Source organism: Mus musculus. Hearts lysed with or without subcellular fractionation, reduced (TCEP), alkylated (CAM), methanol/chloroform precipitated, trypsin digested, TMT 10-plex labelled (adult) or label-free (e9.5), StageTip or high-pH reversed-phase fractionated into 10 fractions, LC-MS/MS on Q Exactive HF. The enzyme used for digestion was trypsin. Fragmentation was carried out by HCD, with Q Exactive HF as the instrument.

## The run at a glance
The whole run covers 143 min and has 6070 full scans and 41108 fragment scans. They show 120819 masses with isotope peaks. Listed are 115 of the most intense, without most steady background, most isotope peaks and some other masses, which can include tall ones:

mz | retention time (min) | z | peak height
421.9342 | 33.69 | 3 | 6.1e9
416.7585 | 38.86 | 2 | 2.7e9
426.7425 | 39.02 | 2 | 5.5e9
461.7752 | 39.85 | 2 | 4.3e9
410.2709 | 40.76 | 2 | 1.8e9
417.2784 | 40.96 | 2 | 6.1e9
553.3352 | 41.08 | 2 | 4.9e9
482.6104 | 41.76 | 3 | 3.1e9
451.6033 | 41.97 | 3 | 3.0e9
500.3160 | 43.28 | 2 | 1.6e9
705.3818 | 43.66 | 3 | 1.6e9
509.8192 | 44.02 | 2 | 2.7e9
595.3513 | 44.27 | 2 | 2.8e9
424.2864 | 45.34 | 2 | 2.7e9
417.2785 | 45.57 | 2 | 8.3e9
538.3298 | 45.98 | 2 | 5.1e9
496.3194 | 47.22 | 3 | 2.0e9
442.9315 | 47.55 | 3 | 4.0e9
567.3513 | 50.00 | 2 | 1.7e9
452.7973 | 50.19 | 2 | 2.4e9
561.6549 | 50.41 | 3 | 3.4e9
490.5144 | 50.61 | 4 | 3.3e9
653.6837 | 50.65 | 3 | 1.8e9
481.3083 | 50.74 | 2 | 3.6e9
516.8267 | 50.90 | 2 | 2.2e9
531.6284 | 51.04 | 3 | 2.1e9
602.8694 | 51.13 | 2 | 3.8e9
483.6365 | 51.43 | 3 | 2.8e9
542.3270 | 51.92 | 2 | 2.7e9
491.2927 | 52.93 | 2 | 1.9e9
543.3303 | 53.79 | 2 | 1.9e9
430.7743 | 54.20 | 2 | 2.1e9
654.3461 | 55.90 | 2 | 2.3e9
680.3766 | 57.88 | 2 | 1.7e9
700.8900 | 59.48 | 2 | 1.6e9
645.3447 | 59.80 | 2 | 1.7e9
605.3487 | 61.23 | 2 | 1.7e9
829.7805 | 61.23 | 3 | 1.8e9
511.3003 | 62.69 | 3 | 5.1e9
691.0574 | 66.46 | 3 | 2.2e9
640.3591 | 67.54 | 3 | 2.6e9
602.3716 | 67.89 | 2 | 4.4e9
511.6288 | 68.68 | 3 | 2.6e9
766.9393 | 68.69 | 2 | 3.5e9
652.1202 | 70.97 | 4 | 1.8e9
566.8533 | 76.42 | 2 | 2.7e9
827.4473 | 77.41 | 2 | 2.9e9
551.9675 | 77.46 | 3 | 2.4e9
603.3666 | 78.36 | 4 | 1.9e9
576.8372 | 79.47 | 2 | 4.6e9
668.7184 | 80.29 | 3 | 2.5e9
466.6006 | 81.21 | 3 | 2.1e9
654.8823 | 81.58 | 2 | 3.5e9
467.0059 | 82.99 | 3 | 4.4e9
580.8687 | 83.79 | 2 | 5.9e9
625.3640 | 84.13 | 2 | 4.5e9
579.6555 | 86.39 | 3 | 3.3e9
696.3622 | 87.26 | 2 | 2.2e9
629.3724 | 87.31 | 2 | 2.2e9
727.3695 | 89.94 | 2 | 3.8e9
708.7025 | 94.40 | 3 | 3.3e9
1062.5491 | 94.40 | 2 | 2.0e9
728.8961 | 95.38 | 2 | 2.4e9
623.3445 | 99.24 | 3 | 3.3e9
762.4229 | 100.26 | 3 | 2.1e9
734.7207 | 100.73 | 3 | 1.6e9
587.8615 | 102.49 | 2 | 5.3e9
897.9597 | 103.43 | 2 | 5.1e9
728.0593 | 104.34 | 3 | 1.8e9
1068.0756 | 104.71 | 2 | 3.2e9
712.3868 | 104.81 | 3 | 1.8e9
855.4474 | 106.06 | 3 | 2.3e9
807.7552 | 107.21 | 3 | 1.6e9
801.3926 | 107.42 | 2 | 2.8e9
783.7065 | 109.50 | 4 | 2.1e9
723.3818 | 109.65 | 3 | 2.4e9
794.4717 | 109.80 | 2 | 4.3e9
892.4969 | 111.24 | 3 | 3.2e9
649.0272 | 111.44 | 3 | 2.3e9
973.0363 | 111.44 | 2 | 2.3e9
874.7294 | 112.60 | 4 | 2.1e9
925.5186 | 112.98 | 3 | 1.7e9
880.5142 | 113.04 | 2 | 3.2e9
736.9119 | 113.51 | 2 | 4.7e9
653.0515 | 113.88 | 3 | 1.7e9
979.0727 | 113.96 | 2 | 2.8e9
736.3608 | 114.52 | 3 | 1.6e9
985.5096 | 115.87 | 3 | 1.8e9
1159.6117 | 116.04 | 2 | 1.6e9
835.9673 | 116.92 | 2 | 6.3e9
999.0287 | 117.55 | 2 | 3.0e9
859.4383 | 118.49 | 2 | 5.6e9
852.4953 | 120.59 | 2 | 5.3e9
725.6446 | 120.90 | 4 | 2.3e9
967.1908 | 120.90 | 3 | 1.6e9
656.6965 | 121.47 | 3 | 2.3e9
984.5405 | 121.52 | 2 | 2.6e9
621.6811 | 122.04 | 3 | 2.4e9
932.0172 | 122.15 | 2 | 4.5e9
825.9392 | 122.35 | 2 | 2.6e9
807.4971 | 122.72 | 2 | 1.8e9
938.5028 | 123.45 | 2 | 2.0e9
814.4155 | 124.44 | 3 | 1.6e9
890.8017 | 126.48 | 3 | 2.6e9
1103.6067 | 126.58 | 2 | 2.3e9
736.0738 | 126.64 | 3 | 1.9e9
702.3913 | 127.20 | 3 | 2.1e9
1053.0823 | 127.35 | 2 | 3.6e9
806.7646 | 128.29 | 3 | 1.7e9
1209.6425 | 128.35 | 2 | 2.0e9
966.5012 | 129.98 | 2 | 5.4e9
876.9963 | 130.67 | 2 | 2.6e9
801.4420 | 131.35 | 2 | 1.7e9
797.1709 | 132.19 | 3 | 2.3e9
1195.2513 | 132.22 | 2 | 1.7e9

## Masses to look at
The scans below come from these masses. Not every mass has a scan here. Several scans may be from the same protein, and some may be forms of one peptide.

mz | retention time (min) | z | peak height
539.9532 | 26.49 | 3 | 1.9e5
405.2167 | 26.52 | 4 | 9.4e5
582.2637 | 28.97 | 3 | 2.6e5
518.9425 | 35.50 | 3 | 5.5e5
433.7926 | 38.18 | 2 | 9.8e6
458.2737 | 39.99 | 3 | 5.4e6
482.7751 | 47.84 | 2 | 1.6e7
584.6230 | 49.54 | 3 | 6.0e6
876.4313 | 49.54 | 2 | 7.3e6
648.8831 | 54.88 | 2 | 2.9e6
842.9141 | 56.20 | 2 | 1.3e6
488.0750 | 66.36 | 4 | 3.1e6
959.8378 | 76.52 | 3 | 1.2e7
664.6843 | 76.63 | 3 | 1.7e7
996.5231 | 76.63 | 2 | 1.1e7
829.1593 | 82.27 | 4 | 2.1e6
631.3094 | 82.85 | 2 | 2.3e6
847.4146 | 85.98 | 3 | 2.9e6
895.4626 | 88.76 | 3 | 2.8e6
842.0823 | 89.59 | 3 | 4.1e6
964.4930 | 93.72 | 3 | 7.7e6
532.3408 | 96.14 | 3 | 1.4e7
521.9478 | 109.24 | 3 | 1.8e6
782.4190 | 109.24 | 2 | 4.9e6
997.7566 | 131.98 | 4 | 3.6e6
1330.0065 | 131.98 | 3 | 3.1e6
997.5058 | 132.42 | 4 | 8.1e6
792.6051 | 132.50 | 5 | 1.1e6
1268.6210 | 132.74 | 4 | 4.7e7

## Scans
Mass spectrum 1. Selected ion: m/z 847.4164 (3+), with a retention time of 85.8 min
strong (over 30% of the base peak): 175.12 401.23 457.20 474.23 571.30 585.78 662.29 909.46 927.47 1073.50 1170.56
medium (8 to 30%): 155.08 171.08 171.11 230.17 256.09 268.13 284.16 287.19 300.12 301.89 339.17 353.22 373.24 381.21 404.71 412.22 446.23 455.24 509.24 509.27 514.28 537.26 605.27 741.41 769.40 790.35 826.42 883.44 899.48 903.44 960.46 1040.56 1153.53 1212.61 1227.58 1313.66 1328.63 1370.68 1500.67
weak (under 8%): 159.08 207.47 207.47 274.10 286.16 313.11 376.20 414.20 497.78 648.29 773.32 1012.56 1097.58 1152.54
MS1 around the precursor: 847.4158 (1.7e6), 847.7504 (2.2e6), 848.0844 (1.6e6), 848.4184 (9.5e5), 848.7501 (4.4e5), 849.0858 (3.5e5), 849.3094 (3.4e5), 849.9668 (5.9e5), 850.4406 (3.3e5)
Interpretation: [+229.1629]-GNP[+15.9949]GPTGTIGDTGPP[+15.9949]GLQGMP[+15.9949]GER (confidence 75%)
Ions assigned: 474.23 is y4; 401.23 is b2; 571.30 is b4; 1073.50 is y10; 927.47 is b8; 1170.56 is y11; 662.29 is y6; 909.46 is b8-H2O; 175.12 is y1; 585.78 is y11++; 457.20 is y4-NH3; 790.35 is y7; 1227.58 is y12; 826.42 is b7; 769.40 is b6; 1212.61 is b11; 230.17 is cleaved tag; 1040.56 is b9; 171.08 is internal P[+15.9949]G; 960.46 is y9; 1500.67 is y15; 899.48 is a8; 373.24 is a2; 1328.63 is y13; 1370.68 is b13; 268.13 is internal P[+15.9949]GP; 537.26 is y10++; 509.27 is internal PP[+15.9949]GLQ; 155.08 is internal GP; 741.41 is a6; 287.19 is b1; 903.44 is y8; 605.27 is y5; 514.28 is b3; 284.16 is internal P[+15.9949]GL; 171.11 is internal IG; 412.22 is internal P[+15.9949]GLQ; 381.21 is internal PP[+15.9949]GL; 300.12 is internal P[+15.9949]GE; 1153.53 is y11-NH3; 1313.66 is b12; 256.09 is internal GDT-H2O; 274.10 is internal GDT; 1097.58 is b10; 773.32 is y7-NH3; 1152.54 is y11-H2O; 1012.56 is a9; 159.08 is internal TG

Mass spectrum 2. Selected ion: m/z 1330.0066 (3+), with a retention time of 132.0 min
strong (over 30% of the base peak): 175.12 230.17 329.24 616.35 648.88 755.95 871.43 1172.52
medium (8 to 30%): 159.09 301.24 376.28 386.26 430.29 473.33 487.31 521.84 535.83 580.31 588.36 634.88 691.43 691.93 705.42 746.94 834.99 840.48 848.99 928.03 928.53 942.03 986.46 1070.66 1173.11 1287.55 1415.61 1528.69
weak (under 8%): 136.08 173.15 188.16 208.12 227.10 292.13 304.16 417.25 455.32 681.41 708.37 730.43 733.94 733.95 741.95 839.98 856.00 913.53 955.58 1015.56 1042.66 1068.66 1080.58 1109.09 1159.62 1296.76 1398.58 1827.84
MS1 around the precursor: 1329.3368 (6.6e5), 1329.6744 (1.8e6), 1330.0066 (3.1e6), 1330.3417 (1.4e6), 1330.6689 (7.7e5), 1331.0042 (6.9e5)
Interpretation: [+229.1629]-VTGEPK[+229.1629]PEITWWFEGEILQDGEDYQYIER at M+2 (confidence 99%)
Ions assigned: 230.17 is cleaved tag; 871.43 is y6; 1172.52 is y9; 648.88 is b8++; 616.35 is b4; 755.95 is b10++; 175.12 is y1; 329.24 is b1; 301.24 is a1; 705.42 is b9++; 535.83 is b6++; 848.99 is b11++; 746.94 is b10-H2O++; 430.29 is b2; 588.36 is a4; 1070.66 is b6; 159.09 is Imm-W; 1287.55 is y10; 986.46 is y7; 487.31 is b3; 942.03 is b12++; 1528.69 is y12; 840.48 is b11-H2O++ isotope; 1173.11 is b16++; 580.31 is y4; 1415.61 is y11; 839.98 is b11-H2O++; 1398.58 is y11-NH3; 455.32 is internal PK[+229.1629]; 1042.66 is a6; 136.08 is Imm-Y; 292.13 is internal YQ; 417.25 is y3; 1296.76 is b8; 681.41 is internal EPK[+229.1629]P; 304.16 is y2; 708.37 is y5; 1015.56 is b13++; 227.10 is internal EP; 1827.84 is y15

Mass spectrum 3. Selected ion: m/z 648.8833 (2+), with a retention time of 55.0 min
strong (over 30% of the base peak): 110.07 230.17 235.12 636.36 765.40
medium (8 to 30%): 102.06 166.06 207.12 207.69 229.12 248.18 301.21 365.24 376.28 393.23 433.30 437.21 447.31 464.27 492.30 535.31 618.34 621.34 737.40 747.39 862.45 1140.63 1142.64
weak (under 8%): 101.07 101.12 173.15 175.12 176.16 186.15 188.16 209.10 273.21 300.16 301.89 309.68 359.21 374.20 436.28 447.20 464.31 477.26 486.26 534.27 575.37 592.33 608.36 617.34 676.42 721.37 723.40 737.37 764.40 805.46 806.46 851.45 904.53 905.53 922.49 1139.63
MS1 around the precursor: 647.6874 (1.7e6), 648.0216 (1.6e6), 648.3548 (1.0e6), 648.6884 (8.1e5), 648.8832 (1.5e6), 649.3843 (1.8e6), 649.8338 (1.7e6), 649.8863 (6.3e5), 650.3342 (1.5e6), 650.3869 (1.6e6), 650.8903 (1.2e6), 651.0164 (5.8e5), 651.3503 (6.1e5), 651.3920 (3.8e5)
Interpretation: [+229.1629]-YVETQAK[+229.1629] (confidence 90%)
Ions assigned: 230.17 is cleaved tag; 376.28 is y1; 393.23 is b1; 102.06 is Imm-E; 447.31 is y2; 365.24 is a1; 492.30 is b2; 621.34 is b3; 676.42 is y4; 101.07 is Imm-Q; 806.46 is y5 isotope; 805.46 is y5; 904.53 is y6; 464.31 is a2; 575.37 is y3

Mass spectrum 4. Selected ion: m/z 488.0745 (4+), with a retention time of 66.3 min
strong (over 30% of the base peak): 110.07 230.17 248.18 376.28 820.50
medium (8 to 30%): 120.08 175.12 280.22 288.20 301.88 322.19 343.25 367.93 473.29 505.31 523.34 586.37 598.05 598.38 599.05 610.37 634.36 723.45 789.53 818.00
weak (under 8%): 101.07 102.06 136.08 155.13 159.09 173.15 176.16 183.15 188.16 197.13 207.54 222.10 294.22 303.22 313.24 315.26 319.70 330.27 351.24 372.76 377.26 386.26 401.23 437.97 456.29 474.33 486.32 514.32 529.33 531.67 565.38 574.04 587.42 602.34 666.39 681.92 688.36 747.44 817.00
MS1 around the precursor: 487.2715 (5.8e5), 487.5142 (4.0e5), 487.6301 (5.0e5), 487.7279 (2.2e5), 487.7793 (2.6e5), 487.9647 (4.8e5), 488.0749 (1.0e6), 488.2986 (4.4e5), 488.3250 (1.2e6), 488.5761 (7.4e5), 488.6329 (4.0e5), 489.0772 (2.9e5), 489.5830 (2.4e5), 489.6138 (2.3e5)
Interpretation: [+229.1629]-K[+229.1629]NAK[+229.1629]PLSFK[+229.1629] (confidence 99%)
Ions assigned: 230.17 is cleaved tag; 820.50 is y5; 376.28 is y1; 610.37 is y3; 523.34 is y2; 120.08 is Imm-F; 723.45 is y4; 351.24 is b2++; 565.38 is b4++; 681.92 is y8++; 587.42 is b1; 377.26 is b4+++; 294.22 is b1++

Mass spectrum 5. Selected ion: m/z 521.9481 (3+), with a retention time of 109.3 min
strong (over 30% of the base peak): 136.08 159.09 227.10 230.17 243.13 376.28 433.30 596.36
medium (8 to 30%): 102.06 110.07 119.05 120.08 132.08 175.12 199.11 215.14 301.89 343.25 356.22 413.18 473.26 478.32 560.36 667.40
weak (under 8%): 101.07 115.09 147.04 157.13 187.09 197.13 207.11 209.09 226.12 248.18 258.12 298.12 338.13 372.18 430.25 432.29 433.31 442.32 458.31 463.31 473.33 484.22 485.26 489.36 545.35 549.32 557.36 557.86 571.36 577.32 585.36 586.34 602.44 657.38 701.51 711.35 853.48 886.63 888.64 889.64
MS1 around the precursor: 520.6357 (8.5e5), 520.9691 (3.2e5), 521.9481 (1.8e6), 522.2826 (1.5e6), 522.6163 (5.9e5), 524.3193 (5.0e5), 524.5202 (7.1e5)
Interpretation: LEIEPEWAYGK[+229.1629] (confidence 99%)
Ions assigned: 433.30 is y2; 159.09 is Imm-W; 136.08 is Imm-Y; 596.36 is y3; 230.17 is cleaved tag; 376.28 is y1; 243.13 is b2; 227.10 is internal EP; 215.14 is a2; 199.11 is internal EP-CO; 667.40 is y4; 102.06 is Imm-E; 413.18 is internal PEW; 356.22 is b3; 209.09 is internal EP-H2O; 484.22 is internal PEWA; 485.26 is b4; 258.12 is internal WA; 711.35 is b6; 853.48 is y5; 372.18 is internal EIE

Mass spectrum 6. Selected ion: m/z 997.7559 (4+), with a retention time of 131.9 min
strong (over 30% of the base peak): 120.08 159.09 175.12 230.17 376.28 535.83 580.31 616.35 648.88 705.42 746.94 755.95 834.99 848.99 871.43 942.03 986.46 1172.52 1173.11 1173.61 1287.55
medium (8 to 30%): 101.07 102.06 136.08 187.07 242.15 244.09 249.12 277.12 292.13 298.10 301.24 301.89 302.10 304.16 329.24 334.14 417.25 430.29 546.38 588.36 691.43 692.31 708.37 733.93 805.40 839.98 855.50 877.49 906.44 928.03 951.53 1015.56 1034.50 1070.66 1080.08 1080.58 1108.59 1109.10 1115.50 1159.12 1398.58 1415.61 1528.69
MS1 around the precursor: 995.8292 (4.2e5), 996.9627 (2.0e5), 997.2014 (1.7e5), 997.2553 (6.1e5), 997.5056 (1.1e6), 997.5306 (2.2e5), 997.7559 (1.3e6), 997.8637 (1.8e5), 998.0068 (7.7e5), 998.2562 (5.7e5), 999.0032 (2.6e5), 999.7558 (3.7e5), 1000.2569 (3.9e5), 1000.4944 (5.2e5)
Interpretation: [+229.1629]-VTGEPK[+229.1629]PEITWWFEGEILQDGEDYQYIER at M+2 (confidence 99%)
Ions assigned: 755.95 is b10++; 159.09 is Imm-W; 848.99 is b11++; 871.43 is y6; 1172.52 is y9; 230.17 is cleaved tag; 175.12 is y1; 120.08 is Imm-F; 1173.61 is b16++ isotope; 535.83 is b6++; 705.42 is b9++; 648.88 is b8++; 942.03 is b12++; 1287.55 is y10; 746.94 is b10-H2O++; 616.35 is b4; 580.31 is y4; 986.46 is y7; 1173.11 is b16++; 304.16 is y2; 1080.58 is b14++ isotope; 329.24 is b1; 417.25 is y3; 277.12 is internal FE; 136.08 is Imm-Y; 1398.58 is y11-NH3; 1109.10 is b15++ isotope; 839.98 is b11-H2O++; 187.07 is internal GE; 1528.69 is y12; 1015.56 is b13++; 1415.61 is y11; 102.06 is Imm-E; 708.37 is y5; 101.07 is Imm-Q; 1108.59 is b15++; 1070.66 is b6; 334.14 is internal FEG; 1080.08 is b14++; 249.12 is internal FE-CO; 244.09 is internal QD; 292.13 is internal YQ; 301.24 is a1; 242.15 is internal LQ; 302.10 is internal DGE; 430.29 is b2; 588.36 is a4; 1115.50 is y8

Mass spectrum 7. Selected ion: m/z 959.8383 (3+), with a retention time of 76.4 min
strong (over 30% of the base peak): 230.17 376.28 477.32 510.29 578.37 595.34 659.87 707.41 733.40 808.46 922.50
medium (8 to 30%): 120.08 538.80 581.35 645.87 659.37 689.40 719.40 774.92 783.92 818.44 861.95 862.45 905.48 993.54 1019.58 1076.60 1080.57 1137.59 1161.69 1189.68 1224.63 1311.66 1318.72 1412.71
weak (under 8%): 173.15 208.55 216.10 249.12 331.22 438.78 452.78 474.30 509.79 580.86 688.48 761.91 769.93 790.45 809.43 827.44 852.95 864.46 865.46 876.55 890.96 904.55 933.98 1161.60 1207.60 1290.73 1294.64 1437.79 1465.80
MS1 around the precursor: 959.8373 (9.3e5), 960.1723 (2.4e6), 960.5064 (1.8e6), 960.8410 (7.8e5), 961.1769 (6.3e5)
Interpretation: no peptide assigned

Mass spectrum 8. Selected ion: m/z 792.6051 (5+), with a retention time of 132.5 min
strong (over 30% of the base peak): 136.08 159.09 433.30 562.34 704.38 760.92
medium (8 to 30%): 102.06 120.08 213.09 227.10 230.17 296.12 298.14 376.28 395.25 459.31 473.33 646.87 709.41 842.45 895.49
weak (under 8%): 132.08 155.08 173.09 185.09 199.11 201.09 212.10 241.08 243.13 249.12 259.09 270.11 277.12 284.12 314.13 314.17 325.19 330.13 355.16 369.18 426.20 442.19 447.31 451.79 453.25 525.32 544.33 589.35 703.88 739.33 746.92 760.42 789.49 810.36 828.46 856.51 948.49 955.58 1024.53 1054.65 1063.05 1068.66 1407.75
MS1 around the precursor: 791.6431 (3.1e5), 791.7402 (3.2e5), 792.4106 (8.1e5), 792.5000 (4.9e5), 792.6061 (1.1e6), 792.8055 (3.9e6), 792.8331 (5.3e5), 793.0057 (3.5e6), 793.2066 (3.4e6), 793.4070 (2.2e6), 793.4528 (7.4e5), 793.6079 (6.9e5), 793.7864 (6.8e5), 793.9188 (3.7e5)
Interpretation: [+229.1629]-K[+229.1629]SDLFQDDLYPDTAGPEAALEAEEWFEGK[+229.1629] (confidence 99%)
Ions assigned: 704.38 is b8++; 433.30 is y2; 760.92 is b9++; 159.09 is Imm-W; 562.34 is y3; 136.08 is Imm-Y; 842.45 is b10++; 709.41 is y4; 120.08 is Imm-F; 376.28 is y1; 230.17 is cleaved tag; 395.25 is b3++; 646.87 is b7++; 296.12 is internal PDT-H2O; 213.09 is internal PD; 895.49 is y5; 298.14 is internal PEA; 227.10 is internal PE; 102.06 is Imm-E; 314.13 is internal PDT; 201.09 is internal EA; 155.08 is internal GP; 525.32 is b5++; 451.79 is b4++; 589.35 is b6++; 284.12 is internal GPE; 544.33 is y3-H2O; 259.09 is internal EE; 789.49 is b3; 241.08 is internal EE-H2O; 369.18 is internal PEAA; 355.16 is internal AGPE; 1024.53 is y6; 173.09 is internal TA; 948.49 is b12++; 199.11 is internal PE-CO; 1407.75 is b8; 249.12 is internal FE-CO; 330.13 is internal EAE; 243.13 is internal LE; 1063.05 is b15++; 277.12 is internal FE; 185.09 is internal PD-CO; 314.17 is internal ALE; 442.19 is internal PDTAG

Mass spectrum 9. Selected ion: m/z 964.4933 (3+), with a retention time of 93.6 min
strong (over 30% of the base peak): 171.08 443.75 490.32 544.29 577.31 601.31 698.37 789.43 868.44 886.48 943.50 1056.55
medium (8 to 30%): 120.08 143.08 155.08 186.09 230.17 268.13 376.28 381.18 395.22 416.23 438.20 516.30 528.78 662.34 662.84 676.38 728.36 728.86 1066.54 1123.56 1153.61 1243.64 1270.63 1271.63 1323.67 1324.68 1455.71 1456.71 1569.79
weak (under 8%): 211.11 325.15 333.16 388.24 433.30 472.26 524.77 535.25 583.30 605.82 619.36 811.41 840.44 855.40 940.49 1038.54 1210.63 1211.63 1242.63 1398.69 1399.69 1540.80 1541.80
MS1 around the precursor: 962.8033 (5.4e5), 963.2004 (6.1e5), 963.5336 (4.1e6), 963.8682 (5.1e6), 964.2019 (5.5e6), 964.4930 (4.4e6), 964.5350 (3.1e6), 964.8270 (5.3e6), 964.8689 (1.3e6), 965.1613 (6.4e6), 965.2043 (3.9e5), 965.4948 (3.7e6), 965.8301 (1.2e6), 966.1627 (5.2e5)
Interpretation: [+229.1629]-GEQGPP[+15.9949]GPTGFQGLP[+15.9949]GPP[+15.9949]GPP[+15.9949]GEGGK[+229.1629] (confidence 75%)
Ions assigned: 577.31 is y10++; 601.31 is b4; 886.48 is y7; 789.43 is y6; 1056.55 is y9; 443.75 is y7++; 171.08 is internal P[+15.9949]G; 868.44 is b7; 490.32 is y3; 544.29 is b3; 943.50 is y8; 698.37 is b5; 1324.68 is y12 isotope; 1323.67 is y12; 230.17 is cleaved tag; 1153.61 is y10; 268.13 is internal GPP[+15.9949]; 120.08 is Imm-F; 416.23 is b2; 1456.71 is b13 isotope; 438.20 is internal P[+15.9949]GPP[+15.9949]G; 1123.56 is b10; 528.78 is y9++; 662.84 is y12++ isotope; 662.34 is y12++; 676.38 is y5; 1455.71 is b13; 1066.54 is b9; 376.28 is y1; 155.08 is internal GP; 1271.63 is b11 isotope; 395.22 is y6++; 1270.63 is b11; 143.08 is internal P[+15.9949]G-CO; 516.30 is a3; 381.18 is internal P[+15.9949]GPP[+15.9949]; 1243.64 is a11 isotope; 186.09 is internal QG; 433.30 is y2; 1211.63 is y11 isotope; 1210.63 is y11; 1038.54 is y9-H2O; 1399.69 is b12 isotope; 619.36 is y4; 211.11 is internal PP[+15.9949]; 1398.69 is b12; 388.24 is a2; 535.25 is internal P[+15.9949]GPP[+15.9949]GP; 583.30 is b4-H2O; 1242.63 is a11; 325.15 is internal GPP[+15.9949]G; 472.26 is y8++; 840.44 is a7; 811.41 is b6; 333.16 is internal GFQ; 605.82 is y11++

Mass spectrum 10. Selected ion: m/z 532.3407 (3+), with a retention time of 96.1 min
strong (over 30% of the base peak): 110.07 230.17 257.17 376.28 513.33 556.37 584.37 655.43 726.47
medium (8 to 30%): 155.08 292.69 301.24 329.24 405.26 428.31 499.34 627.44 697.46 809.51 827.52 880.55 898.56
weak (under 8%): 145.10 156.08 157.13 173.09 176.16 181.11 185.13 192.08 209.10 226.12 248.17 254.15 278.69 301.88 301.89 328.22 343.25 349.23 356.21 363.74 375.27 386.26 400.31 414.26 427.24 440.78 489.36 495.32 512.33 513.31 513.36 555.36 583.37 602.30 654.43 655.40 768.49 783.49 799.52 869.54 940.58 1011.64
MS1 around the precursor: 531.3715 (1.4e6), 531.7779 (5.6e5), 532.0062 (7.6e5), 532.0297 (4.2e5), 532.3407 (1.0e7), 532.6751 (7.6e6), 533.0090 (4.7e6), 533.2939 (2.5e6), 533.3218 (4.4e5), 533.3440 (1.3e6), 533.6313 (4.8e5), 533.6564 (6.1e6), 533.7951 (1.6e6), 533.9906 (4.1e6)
Interpretation: [+229.1629]-VVAGVATALAHK[+229.1629] (confidence 99%)
Ions assigned: 376.28 is y1; 556.37 is b4; 655.43 is b5; 513.33 is y2; 584.37 is y3; 230.17 is cleaved tag; 726.47 is b6; 257.17 is y2++; 110.07 is Imm-H; 809.51 is b7-H2O; 499.34 is b3; 827.52 is b7; 329.24 is b1; 428.31 is b2; 697.46 is y4; 898.56 is b8; 627.44 is a5; 880.55 is b8-H2O; 292.69 is y3++; 155.08 is internal AT-H2O; 301.24 is a1; 173.09 is internal AT; 209.10 is internal AH; 768.49 is y5; 1011.64 is b9; 869.54 is y6; 157.13 is internal AL-CO; 799.52 is a7; 349.23 is y4++; 185.13 is internal AL; 181.11 is internal AH-CO; 145.10 is internal AT-CO; 940.58 is y7; 400.31 is a2; 495.32 is y2-H2O

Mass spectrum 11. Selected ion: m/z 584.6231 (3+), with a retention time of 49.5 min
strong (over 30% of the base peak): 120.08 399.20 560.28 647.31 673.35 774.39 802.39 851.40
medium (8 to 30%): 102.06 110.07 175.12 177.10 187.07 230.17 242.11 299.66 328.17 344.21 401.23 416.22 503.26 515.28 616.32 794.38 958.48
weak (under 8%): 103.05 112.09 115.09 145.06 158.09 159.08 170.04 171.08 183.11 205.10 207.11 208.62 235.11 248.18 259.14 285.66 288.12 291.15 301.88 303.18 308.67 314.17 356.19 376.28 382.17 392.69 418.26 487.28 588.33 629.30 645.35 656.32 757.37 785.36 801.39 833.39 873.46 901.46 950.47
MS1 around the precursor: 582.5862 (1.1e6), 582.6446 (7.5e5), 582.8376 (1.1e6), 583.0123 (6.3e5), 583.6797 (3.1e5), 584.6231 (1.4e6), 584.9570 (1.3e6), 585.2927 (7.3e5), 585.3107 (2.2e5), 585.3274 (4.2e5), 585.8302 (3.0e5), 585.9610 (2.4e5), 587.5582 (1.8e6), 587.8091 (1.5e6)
Interpretation: [+229.1629]-NGNTGEVGFSGSP[+15.9949]GAR (confidence 90%)
Ions assigned: 802.39 is b6; 120.08 is Imm-F; 647.31 is y7; 851.40 is y9; 774.39 is a6; 673.35 is b5; 399.20 is y4-NH3; 560.28 is y6; 515.28 is b3; 416.22 is y4; 175.12 is y1; 958.48 is b8; 230.17 is cleaved tag; 616.32 is b4; 794.38 is y8; 177.10 is internal GF-CO; 102.06 is Imm-E; 401.23 is b2; 344.21 is b1; 187.07 is internal GE; 503.26 is y5; 242.11 is internal P[+15.9949]GA; 950.47 is y10; 833.39 is y9-H2O; 901.46 is b7; 487.28 is a3; 588.33 is a4; 171.08 is internal P[+15.9949]G; 158.09 is y1-NH3; 785.36 is b6-NH3; 205.10 is internal GF; 629.30 is y7-H2O; 873.46 is a7; 159.08 is internal TG; 645.35 is a5; 235.11 is internal FS; 207.11 is internal FS-CO; 303.18 is y3; 656.32 is b5-NH3; 145.06 is internal SG; 288.12 is internal TGE; 112.09 is Imm-R-NH3; 208.62 is y4++

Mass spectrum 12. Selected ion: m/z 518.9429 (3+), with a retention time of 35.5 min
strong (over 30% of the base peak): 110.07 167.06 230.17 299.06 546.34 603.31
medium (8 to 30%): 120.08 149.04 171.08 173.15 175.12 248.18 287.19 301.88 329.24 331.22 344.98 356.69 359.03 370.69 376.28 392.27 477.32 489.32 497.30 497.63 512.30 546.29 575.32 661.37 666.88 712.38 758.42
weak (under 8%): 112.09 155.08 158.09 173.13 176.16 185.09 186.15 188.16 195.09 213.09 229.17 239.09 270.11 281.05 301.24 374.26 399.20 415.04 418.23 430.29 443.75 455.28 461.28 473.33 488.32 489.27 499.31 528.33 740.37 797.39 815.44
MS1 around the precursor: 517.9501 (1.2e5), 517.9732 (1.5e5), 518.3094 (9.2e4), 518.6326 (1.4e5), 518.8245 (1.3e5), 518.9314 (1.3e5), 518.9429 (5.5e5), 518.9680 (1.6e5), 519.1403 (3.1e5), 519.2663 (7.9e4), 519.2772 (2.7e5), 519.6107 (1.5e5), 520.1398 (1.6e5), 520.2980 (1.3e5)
Interpretation: [+229.1629]-GMAGGHGPDGP[+15.9949]K[+229.1629] (confidence 75%)
Ions assigned: 110.07 is Imm-H; 603.31 is b5; 230.17 is cleaved tag; 546.34 is y3; 489.32 is y2; 376.28 is y1; 546.29 is b4; 661.37 is y4; 575.32 is a5; 712.38 is a6; 758.42 is y5; 370.69 is b6++; 287.19 is b1; 270.11 is internal GPD; 740.37 is b6; 418.23 is b2; 528.33 is y3-H2O; 399.20 is b7++; 489.27 is b3; 461.28 is a3; 815.44 is y6; 797.39 is b7

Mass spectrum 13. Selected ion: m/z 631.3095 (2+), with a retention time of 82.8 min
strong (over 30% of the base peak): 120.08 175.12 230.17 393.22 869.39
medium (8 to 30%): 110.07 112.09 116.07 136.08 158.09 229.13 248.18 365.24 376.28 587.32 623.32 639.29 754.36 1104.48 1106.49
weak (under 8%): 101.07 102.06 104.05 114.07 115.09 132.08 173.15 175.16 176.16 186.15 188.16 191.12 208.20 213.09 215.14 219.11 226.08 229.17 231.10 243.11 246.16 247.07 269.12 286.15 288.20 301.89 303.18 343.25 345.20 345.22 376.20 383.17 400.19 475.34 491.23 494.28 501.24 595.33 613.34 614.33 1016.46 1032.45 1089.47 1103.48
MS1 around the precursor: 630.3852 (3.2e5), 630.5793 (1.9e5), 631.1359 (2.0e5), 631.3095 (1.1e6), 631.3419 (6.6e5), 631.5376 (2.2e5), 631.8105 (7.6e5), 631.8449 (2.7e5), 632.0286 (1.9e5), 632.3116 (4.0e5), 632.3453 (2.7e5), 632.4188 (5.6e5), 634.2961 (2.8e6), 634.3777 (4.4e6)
Interpretation: [+229.1629]-YTEMDFAR (confidence 99%)
Ions assigned: 230.17 is cleaved tag; 175.12 is y1; 869.39 is b5; 120.08 is Imm-F; 393.22 is y3; 623.32 is b3; 158.09 is y1-NH3; 136.08 is Imm-Y; 229.13 is y2-NH3; 112.09 is Imm-R-NH3; 365.24 is a1; 639.29 is y5; 754.36 is b4; 494.28 is b2; 102.06 is Imm-E; 231.10 is internal TE; 104.05 is Imm-M; 376.20 is y3-NH3; 1016.46 is b6; 191.12 is internal FA-CO; 246.16 is y2; 595.33 is a3; 213.09 is internal TE-H2O; 491.23 is y4-NH3; 219.11 is internal FA; 247.07 is internal MD

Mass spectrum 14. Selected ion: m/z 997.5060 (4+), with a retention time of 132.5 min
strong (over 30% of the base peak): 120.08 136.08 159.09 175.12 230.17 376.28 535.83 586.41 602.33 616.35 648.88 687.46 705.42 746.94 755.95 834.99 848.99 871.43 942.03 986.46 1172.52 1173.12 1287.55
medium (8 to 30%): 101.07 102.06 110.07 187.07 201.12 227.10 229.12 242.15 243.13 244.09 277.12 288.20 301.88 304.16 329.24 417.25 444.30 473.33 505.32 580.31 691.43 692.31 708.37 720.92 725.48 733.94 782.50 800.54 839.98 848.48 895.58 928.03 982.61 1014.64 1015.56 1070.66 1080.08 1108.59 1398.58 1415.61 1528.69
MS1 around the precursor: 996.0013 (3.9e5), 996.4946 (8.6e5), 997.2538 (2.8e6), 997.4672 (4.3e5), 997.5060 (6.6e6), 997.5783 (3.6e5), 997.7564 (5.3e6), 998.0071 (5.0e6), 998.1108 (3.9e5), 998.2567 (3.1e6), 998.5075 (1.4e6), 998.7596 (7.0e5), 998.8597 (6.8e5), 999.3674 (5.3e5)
Interpretation: [+229.1629]-VTGEPK[+229.1629]PEITWWFEGEILQDGEDYQYIER at M+1 (confidence 99%)
Ions assigned: 848.99 is b11++; 755.95 is b10++; 175.12 is y1; 159.09 is Imm-W; 230.17 is cleaved tag; 1172.52 is y9; 120.08 is Imm-F; 871.43 is y6; 705.42 is b9++; 535.83 is b6++; 942.03 is b12++; 1287.55 is y10; 648.88 is b8++; 1173.12 is b16++; 746.94 is b10-H2O++; 616.35 is b4; 136.08 is Imm-Y; 986.46 is y7; 839.98 is b11-H2O++; 580.31 is y4; 1080.08 is b14++; 329.24 is b1; 304.16 is y2; 102.06 is Imm-E; 101.07 is Imm-Q; 1015.56 is b13++; 1398.58 is y11-NH3; 187.07 is internal GE; 417.25 is y3; 1108.59 is b15++; 277.12 is internal FE; 242.15 is internal LQ; 708.37 is y5; 1415.61 is y11; 244.09 is internal QD; 227.10 is internal EP; 1528.69 is y12; 1070.66 is b6; 243.13 is internal EI

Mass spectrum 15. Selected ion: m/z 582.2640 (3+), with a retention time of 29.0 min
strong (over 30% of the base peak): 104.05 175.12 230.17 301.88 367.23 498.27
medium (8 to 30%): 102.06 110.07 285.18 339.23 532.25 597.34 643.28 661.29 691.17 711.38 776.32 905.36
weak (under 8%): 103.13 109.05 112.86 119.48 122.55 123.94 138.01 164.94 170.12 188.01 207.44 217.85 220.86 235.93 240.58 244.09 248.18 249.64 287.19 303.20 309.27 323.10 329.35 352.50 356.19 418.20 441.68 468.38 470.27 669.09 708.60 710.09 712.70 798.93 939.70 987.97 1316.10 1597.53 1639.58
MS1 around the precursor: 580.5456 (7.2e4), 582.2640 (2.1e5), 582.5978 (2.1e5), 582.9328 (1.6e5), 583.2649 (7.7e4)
Interpretation: [+229.1629]-HMVNEEDENQDR (confidence 99%)
Ions assigned: 367.23 is b1; 498.27 is b2; 104.05 is Imm-M; 175.12 is y1; 230.17 is cleaved tag; 532.25 is y4; 776.32 is y6; 661.29 is y5; 905.36 is y7; 102.06 is Imm-E; 110.07 is Imm-H; 339.23 is a1; 597.34 is b3; 643.28 is y5-H2O; 711.38 is b4; 418.20 is y3; 356.19 is b4++; 470.27 is a2; 249.64 is b2++; 244.09 is internal NE

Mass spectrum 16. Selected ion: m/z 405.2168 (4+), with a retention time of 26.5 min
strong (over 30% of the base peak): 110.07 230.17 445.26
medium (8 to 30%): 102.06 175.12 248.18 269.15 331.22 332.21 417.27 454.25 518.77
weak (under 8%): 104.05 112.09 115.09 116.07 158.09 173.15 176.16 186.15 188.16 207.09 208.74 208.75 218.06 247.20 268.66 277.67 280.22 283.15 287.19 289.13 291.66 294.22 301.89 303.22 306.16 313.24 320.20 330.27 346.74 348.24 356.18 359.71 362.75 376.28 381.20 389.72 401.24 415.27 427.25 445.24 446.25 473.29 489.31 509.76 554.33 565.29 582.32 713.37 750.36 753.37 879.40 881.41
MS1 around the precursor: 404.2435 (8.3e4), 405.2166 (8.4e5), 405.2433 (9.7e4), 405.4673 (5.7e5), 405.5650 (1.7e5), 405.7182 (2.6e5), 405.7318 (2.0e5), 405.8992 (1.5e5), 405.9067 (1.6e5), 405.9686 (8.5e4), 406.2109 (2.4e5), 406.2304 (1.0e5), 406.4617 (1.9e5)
Interpretation: [+229.1629]-TNHEEDK[+229.1629]MR (confidence 99%)
Ions assigned: 110.07 is Imm-H; 230.17 is cleaved tag; 445.26 is b2; 175.12 is y1; 331.22 is b1; 454.25 is y5++; 332.21 is y3++; 417.27 is a2; 518.77 is y6++; 102.06 is Imm-E; 283.15 is b3-NH3++; 158.09 is y1-NH3; 303.22 is a1; 565.29 is b3-NH3; 291.66 is b3++; 427.25 is b2-H2O; 112.09 is Imm-R-NH3; 389.72 is y4++; 104.05 is Imm-M; 582.32 is b3; 554.33 is a3; 445.24 is y5-H2O++; 473.29 is internal DK[+229.1629]; 509.76 is y6-H2O++; 289.13 is y2-NH3; 356.18 is b4++; 713.37 is b8-H2O++; 306.16 is y2; 489.31 is internal K[+229.1629]M

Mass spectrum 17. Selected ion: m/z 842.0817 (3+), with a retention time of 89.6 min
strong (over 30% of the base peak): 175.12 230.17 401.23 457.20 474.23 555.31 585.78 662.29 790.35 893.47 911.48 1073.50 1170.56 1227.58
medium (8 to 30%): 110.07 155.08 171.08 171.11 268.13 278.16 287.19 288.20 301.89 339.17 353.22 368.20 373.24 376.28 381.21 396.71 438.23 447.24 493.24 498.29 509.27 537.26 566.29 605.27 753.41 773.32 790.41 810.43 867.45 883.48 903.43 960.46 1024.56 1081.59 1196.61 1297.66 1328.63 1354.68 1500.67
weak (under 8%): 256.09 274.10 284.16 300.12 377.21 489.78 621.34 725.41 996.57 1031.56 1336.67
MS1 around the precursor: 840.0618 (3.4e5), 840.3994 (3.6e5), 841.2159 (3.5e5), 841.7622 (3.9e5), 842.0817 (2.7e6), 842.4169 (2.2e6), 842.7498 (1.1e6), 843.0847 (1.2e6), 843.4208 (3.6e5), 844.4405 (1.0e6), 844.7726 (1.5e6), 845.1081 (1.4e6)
Interpretation: [+229.1629]-GNPGPTGTIGDTGPP[+15.9949]GLQGMP[+15.9949]GER (confidence 75%)
Ions assigned: 401.23 is b2; 474.23 is y4; 555.31 is b4; 1073.50 is y10; 1170.56 is y11; 662.29 is y6; 911.48 is b8; 585.78 is y11++; 893.47 is b8-H2O; 175.12 is y1; 790.35 is y7; 1227.58 is y12; 230.17 is cleaved tag; 457.20 is y4-NH3; 753.41 is b6; 1500.67 is y15; 960.46 is y9; 810.43 is b7; 1196.61 is b11; 171.08 is internal P[+15.9949]G; 1328.63 is y13; 1354.68 is b13; 1024.56 is b9; 373.24 is a2; 537.26 is y10++; 883.48 is a8; 268.13 is internal GPP[+15.9949]; 155.08 is internal PG; 903.43 is y8; 287.19 is b1; 1081.59 is b10; 498.29 is b3; 509.27 is internal PP[+15.9949]GLQ; 605.27 is y5; 381.21 is internal PP[+15.9949]GL; 773.32 is y7-NH3; 1297.66 is b12; 566.29 is internal PP[+15.9949]GLQG; 171.11 is internal IG; 256.09 is internal GDT-H2O; 284.16 is internal P[+15.9949]GL; 725.41 is a6; 274.10 is internal GDT; 300.12 is internal P[+15.9949]GE; 1336.67 is b13-H2O; 996.57 is a9

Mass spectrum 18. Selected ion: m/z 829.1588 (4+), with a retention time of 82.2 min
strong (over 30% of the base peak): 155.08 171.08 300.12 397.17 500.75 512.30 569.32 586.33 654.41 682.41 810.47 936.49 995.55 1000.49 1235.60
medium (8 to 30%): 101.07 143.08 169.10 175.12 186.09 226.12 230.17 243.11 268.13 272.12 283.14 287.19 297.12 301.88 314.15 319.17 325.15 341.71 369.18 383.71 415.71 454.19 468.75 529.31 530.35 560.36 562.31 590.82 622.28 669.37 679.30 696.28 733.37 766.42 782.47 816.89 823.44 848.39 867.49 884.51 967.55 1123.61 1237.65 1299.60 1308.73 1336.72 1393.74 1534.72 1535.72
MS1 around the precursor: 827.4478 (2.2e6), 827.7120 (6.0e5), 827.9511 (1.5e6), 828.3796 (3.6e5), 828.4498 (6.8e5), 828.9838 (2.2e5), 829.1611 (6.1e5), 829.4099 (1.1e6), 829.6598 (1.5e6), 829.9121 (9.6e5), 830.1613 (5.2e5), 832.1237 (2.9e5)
Interpretation: [+229.1629]-GPQGLQGQQGGVGPAGPP[+15.9949]GEP[+15.9949]GEP[+15.9949]GPM[+15.9949]GPIGSR (confidence 60%)
Ions assigned: 936.49 is y10-CH4SO; 569.32 is b4; 682.41 is b5; 397.17 is internal PP[+15.9949]GE; 500.75 is y10++; 300.12 is internal P[+15.9949]GE; 810.47 is b6; 171.08 is internal P[+15.9949]G; 586.33 is y6; 1000.49 is y10; 1235.60 is y13-CH4SO; 995.55 is b8; 155.08 is internal GP; 654.41 is a5; 512.30 is b3; 415.71 is y8++; 867.49 is b7; 319.17 is y3; 186.09 is internal QG; 1299.60 is y13; 230.17 is cleaved tag; 529.31 is y5; 101.07 is Imm-Q; 1336.72 is b12; 268.13 is internal GPP[+15.9949]; 143.08 is internal P[+15.9949]G-CO; 175.12 is y1; 226.12 is internal PQ; 766.42 is y8-CH4SO; 848.39 is y17++; 1237.65 is b11; 314.15 is internal QGQ; 1393.74 is b13; 1123.61 is b9; 782.47 is a6; 287.19 is b1; 468.75 is y10-CH4SO++; 169.10 is internal PA; 733.37 is y7; 1308.73 is a12; 669.37 is y7-CH4SO; 1535.72 is y16-CH4SO isotope; 283.14 is internal PQG; 383.71 is y8-CH4SO++; 967.55 is a8; 243.11 is internal QGG; 1534.72 is y16-CH4SO; 823.44 is y9-CH4SO; 325.15 is internal GPP[+15.9949]G

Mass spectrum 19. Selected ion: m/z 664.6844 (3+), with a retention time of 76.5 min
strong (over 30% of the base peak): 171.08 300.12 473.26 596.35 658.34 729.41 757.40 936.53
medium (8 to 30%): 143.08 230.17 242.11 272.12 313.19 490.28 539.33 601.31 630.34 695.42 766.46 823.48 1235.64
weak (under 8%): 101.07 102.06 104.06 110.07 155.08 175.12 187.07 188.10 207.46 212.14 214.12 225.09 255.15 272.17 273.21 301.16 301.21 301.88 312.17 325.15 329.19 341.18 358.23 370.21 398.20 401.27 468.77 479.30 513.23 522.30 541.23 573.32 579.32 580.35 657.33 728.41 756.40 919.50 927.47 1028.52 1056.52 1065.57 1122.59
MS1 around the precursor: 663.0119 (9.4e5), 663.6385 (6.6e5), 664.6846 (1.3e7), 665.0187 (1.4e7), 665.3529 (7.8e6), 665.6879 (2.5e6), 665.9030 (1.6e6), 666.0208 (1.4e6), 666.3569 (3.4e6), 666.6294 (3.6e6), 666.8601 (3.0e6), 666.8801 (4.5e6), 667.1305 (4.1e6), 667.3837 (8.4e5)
Interpretation: [+229.1629]-AGDQGVP[+15.9949]GEP[+15.9949]GAVGPLGPR (confidence 90%)
Ions assigned: 658.34 is b5; 936.53 is y10; 171.08 is internal P[+15.9949]G; 729.41 is a6; 473.26 is b3; 596.35 is y6; 300.12 is internal P[+15.9949]GE; 757.40 is b6; 1235.64 is y13; 601.31 is b4; 143.08 is internal P[+15.9949]G-CO; 242.11 is internal P[+15.9949]GA; 695.42 is y7; 823.48 is y9; 630.34 is a5; 539.33 is y5; 230.17 is cleaved tag; 766.46 is y8; 312.17 is y3-NH3; 1122.59 is y12; 579.32 is y6-NH3; 301.21 is b1; 329.19 is y3; 102.06 is Imm-E; 573.32 is a4; 1056.52 is b9; 255.15 is y2-NH3; 341.18 is internal P[+15.9949]GAV; 919.50 is y10-NH3; 468.77 is y10++; 927.47 is b8; 358.23 is b2; 1028.52 is a9; 522.30 is y5-NH3; 101.07 is Imm-Q; 273.21 is a1; 175.12 is y1; 155.08 is internal GP; 541.23 is internal P[+15.9949]GEP[+15.9949]GA; 398.20 is internal QGVP[+15.9949]; 187.07 is internal GE; 1065.57 is y11; 272.17 is y2

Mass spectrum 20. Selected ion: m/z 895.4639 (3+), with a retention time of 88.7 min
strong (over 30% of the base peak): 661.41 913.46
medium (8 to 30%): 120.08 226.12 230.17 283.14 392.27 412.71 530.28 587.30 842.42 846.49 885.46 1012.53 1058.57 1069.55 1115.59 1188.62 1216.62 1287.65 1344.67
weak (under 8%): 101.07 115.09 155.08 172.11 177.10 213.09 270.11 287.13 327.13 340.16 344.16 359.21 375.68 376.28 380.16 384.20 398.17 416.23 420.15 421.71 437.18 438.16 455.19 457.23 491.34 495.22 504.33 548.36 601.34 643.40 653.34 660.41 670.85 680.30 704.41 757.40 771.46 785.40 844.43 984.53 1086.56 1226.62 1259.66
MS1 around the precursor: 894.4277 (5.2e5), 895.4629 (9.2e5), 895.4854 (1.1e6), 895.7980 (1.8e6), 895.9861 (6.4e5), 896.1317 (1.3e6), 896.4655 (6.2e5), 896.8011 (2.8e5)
Interpretation: none found

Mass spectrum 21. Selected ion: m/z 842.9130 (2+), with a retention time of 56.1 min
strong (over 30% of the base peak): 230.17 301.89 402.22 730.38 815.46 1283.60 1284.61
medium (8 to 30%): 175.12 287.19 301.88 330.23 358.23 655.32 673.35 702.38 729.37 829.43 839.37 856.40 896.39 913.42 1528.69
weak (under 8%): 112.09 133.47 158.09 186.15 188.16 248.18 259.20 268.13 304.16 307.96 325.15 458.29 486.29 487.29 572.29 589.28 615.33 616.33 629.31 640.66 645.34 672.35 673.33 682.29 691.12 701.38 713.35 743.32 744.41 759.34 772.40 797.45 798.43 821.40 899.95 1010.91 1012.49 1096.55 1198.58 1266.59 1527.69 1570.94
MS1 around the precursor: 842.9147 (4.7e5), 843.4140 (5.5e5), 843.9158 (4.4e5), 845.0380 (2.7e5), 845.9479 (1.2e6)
Interpretation: [+229.1629]-GDP[+15.9949]GTVGPP[+15.9949]GPMGER (confidence 75%)
Ions assigned: 402.22 is b2; 230.17 is cleaved tag; 1283.60 is y13; 175.12 is y1; 829.43 is b7; 913.42 is y9; 839.37 is y8-NH3; 856.40 is y8; 287.19 is b1; 655.32 is b5-H2O; 896.39 is y9-NH3; 673.33 is b5; 268.13 is internal GPP[+15.9949]; 112.09 is Imm-R-NH3; 772.40 is b6; 744.41 is a6; 259.20 is a1; 645.34 is a5; 1012.49 is y10; 158.09 is y1-NH3; 759.34 is y7; 1096.55 is b10; 304.16 is y2; 589.28 is y5; 572.29 is b4; 325.15 is internal GPP[+15.9949]G

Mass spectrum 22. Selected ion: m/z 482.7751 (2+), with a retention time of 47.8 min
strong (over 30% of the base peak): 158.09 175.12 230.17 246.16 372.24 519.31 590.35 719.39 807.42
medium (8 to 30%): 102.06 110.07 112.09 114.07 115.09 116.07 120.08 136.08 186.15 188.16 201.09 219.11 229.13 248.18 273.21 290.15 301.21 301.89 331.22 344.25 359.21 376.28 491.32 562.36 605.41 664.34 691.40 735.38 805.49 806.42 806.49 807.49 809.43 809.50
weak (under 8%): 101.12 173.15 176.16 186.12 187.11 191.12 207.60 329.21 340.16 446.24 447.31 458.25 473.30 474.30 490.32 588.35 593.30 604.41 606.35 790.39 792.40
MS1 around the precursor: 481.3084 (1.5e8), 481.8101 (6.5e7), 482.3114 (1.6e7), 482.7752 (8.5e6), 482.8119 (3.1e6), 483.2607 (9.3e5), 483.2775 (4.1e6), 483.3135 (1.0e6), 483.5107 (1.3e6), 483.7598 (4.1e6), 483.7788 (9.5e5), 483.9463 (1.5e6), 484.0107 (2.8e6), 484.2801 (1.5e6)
Interpretation: [+229.1629]-AAFAEAR (confidence 99%)
Ions assigned: 230.17 is cleaved tag; 246.16 is y2; 175.12 is y1; 519.31 is b3; 590.35 is b4; 372.24 is b2; 158.09 is y1-NH3; 719.39 is b5; 301.21 is b1; 229.13 is y2-NH3; 102.06 is Imm-E; 491.32 is a3; 273.21 is a1; 120.08 is Imm-F; 112.09 is Imm-R-NH3; 691.40 is a5; 219.11 is internal AF; 664.34 is y6; 344.25 is a2; 201.09 is internal AE; 290.15 is internal AFA; 562.36 is a4; 191.12 is internal AF-CO; 593.30 is y5; 446.24 is y4

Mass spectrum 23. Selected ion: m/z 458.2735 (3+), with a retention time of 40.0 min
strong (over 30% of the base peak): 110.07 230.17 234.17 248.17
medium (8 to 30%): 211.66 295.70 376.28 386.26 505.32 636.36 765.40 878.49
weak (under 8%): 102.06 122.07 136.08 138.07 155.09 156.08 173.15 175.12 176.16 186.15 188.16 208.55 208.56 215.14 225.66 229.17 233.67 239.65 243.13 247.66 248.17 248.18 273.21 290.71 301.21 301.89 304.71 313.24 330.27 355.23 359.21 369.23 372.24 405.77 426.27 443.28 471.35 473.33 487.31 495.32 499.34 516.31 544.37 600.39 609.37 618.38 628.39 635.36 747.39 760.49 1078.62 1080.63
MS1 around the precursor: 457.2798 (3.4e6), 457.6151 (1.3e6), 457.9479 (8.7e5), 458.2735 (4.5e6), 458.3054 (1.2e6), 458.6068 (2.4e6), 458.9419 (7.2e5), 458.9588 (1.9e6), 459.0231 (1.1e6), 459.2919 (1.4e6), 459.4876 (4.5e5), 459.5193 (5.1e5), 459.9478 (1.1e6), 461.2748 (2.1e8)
Interpretation: HK[+229.1629]LEMEK[+229.1629] (confidence 99%)
Ions assigned: 110.07 is Imm-H; 230.17 is cleaved tag; 248.17 is b2++; 376.28 is y1; 636.36 is y3; 295.70 is b3-H2O++; 505.32 is y2; 878.49 is y5; 765.40 is y4; 304.71 is b3++; 618.38 is y6++; 747.39 is y4-H2O; 495.32 is b2; 369.23 is b4++; 471.35 is internal K[+229.1629]L; 487.31 is y2-H2O; 243.13 is internal LE; 600.39 is internal K[+229.1629]LE; 215.14 is internal LE-CO; 102.06 is Imm-E; 239.65 is b2-NH3++; 609.37 is y6-H2O++

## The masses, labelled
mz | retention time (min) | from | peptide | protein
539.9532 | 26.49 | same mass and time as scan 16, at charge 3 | [+229.1629]-TNHEEDK[+229.1629]MR | Nexn
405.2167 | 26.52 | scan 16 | [+229.1629]-TNHEEDK[+229.1629]MR | Nexn
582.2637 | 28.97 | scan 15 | [+229.1629]-HMVNEEDENQDR | Nexn
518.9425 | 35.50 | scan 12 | [+229.1629]-GMAGGHGPDGP[+15.9949]K[+229.1629] (uncertain) | Col5a2, if the peptide is right
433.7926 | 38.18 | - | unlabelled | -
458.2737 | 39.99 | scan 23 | HK[+229.1629]LEMEK[+229.1629] | Nexn
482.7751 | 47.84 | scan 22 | [+229.1629]-AAFAEAR | Nexn
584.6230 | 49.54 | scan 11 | [+229.1629]-NGNTGEVGFSGSP[+15.9949]GAR | Col5a2
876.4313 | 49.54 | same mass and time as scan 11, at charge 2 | [+229.1629]-NGNTGEVGFSGSP[+15.9949]GAR | Col5a2
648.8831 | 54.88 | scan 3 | [+229.1629]-YVETQAK[+229.1629] | Eif3k
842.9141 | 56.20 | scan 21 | [+229.1629]-GDP[+15.9949]GTVGPP[+15.9949]GPMGER (uncertain) | Col5a2, if the peptide is right
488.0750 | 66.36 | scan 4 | [+229.1629]-K[+229.1629]NAK[+229.1629]PLSFK[+229.1629] | Fkbp3
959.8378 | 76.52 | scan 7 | unlabelled | -
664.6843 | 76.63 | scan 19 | [+229.1629]-AGDQGVP[+15.9949]GEP[+15.9949]GAVGPLGPR | Col5a2
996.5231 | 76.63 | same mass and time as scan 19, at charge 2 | [+229.1629]-AGDQGVP[+15.9949]GEP[+15.9949]GAVGPLGPR | Col5a2
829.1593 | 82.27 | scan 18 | [+229.1629]-GPQGLQGQQGGVGPAGPP[+15.9949]GEP[+15.9949]GEP[+15.9949]GPM[+15.9949]GPIGSR (uncertain) | Col5a2, if the peptide is right
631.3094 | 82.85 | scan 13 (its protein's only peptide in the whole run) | [+229.1629]-YTEMDFAR | Mrto4 (rests on one peptide)
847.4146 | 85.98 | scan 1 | [+229.1629]-GNP[+15.9949]GPTGTIGDTGPP[+15.9949]GLQGMP[+15.9949]GER (uncertain) | Col5a2, if the peptide is right
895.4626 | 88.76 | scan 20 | unlabelled | -
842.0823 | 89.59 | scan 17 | [+229.1629]-GNPGPTGTIGDTGPP[+15.9949]GLQGMP[+15.9949]GER (uncertain) | Col5a2, if the peptide is right
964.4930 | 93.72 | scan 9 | [+229.1629]-GEQGPP[+15.9949]GPTGFQGLP[+15.9949]GPP[+15.9949]GPP[+15.9949]GEGGK[+229.1629] (uncertain) | Col5a2, if the peptide is right
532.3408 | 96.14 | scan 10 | [+229.1629]-VVAGVATALAHK[+229.1629] | Hbb-b2 (or a close relative)
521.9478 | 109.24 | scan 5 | LEIEPEWAYGK[+229.1629] | Fkbp3
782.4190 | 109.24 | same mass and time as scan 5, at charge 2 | LEIEPEWAYGK[+229.1629] | Fkbp3
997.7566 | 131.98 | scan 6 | [+229.1629]-VTGEPK[+229.1629]PEITWWFEGEILQDGEDYQYIER at M+2 | Nexn
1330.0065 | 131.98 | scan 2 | [+229.1629]-VTGEPK[+229.1629]PEITWWFEGEILQDGEDYQYIER at M+2 | Nexn
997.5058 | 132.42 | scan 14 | [+229.1629]-VTGEPK[+229.1629]PEITWWFEGEILQDGEDYQYIER at M+1 | Nexn
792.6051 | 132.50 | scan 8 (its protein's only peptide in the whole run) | [+229.1629]-K[+229.1629]SDLFQDDLYPDTAGPEAALEAEEWFEGK[+229.1629] | Coro1c (rests on one peptide)
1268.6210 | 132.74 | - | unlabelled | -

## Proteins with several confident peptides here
- Scans 2, 6, 14, 15, 16, 22 and 23: 5 peptides of Nexilin (Nexn, Q7TPW1). These scans cover residues 136-144, 218-229, 273-279, 330-336 and 536-564 of its 607 residues.
- Scans 4 and 5: 2 peptides of Peptidyl-prolyl cis-trans isomerase FKBP3 (Fkbp3, Q62446). These scans cover residues 157-165 and 190-200 of its 224 residues.
- Scans 11 and 19: 2 peptides of Collagen alpha-2(V) chain (Col5a2, Q3U962). These scans cover residues 270-285 and 690-708 of its 1497 residues. Scans 1, 9, 12, 17, 18 and 21 may belong here too.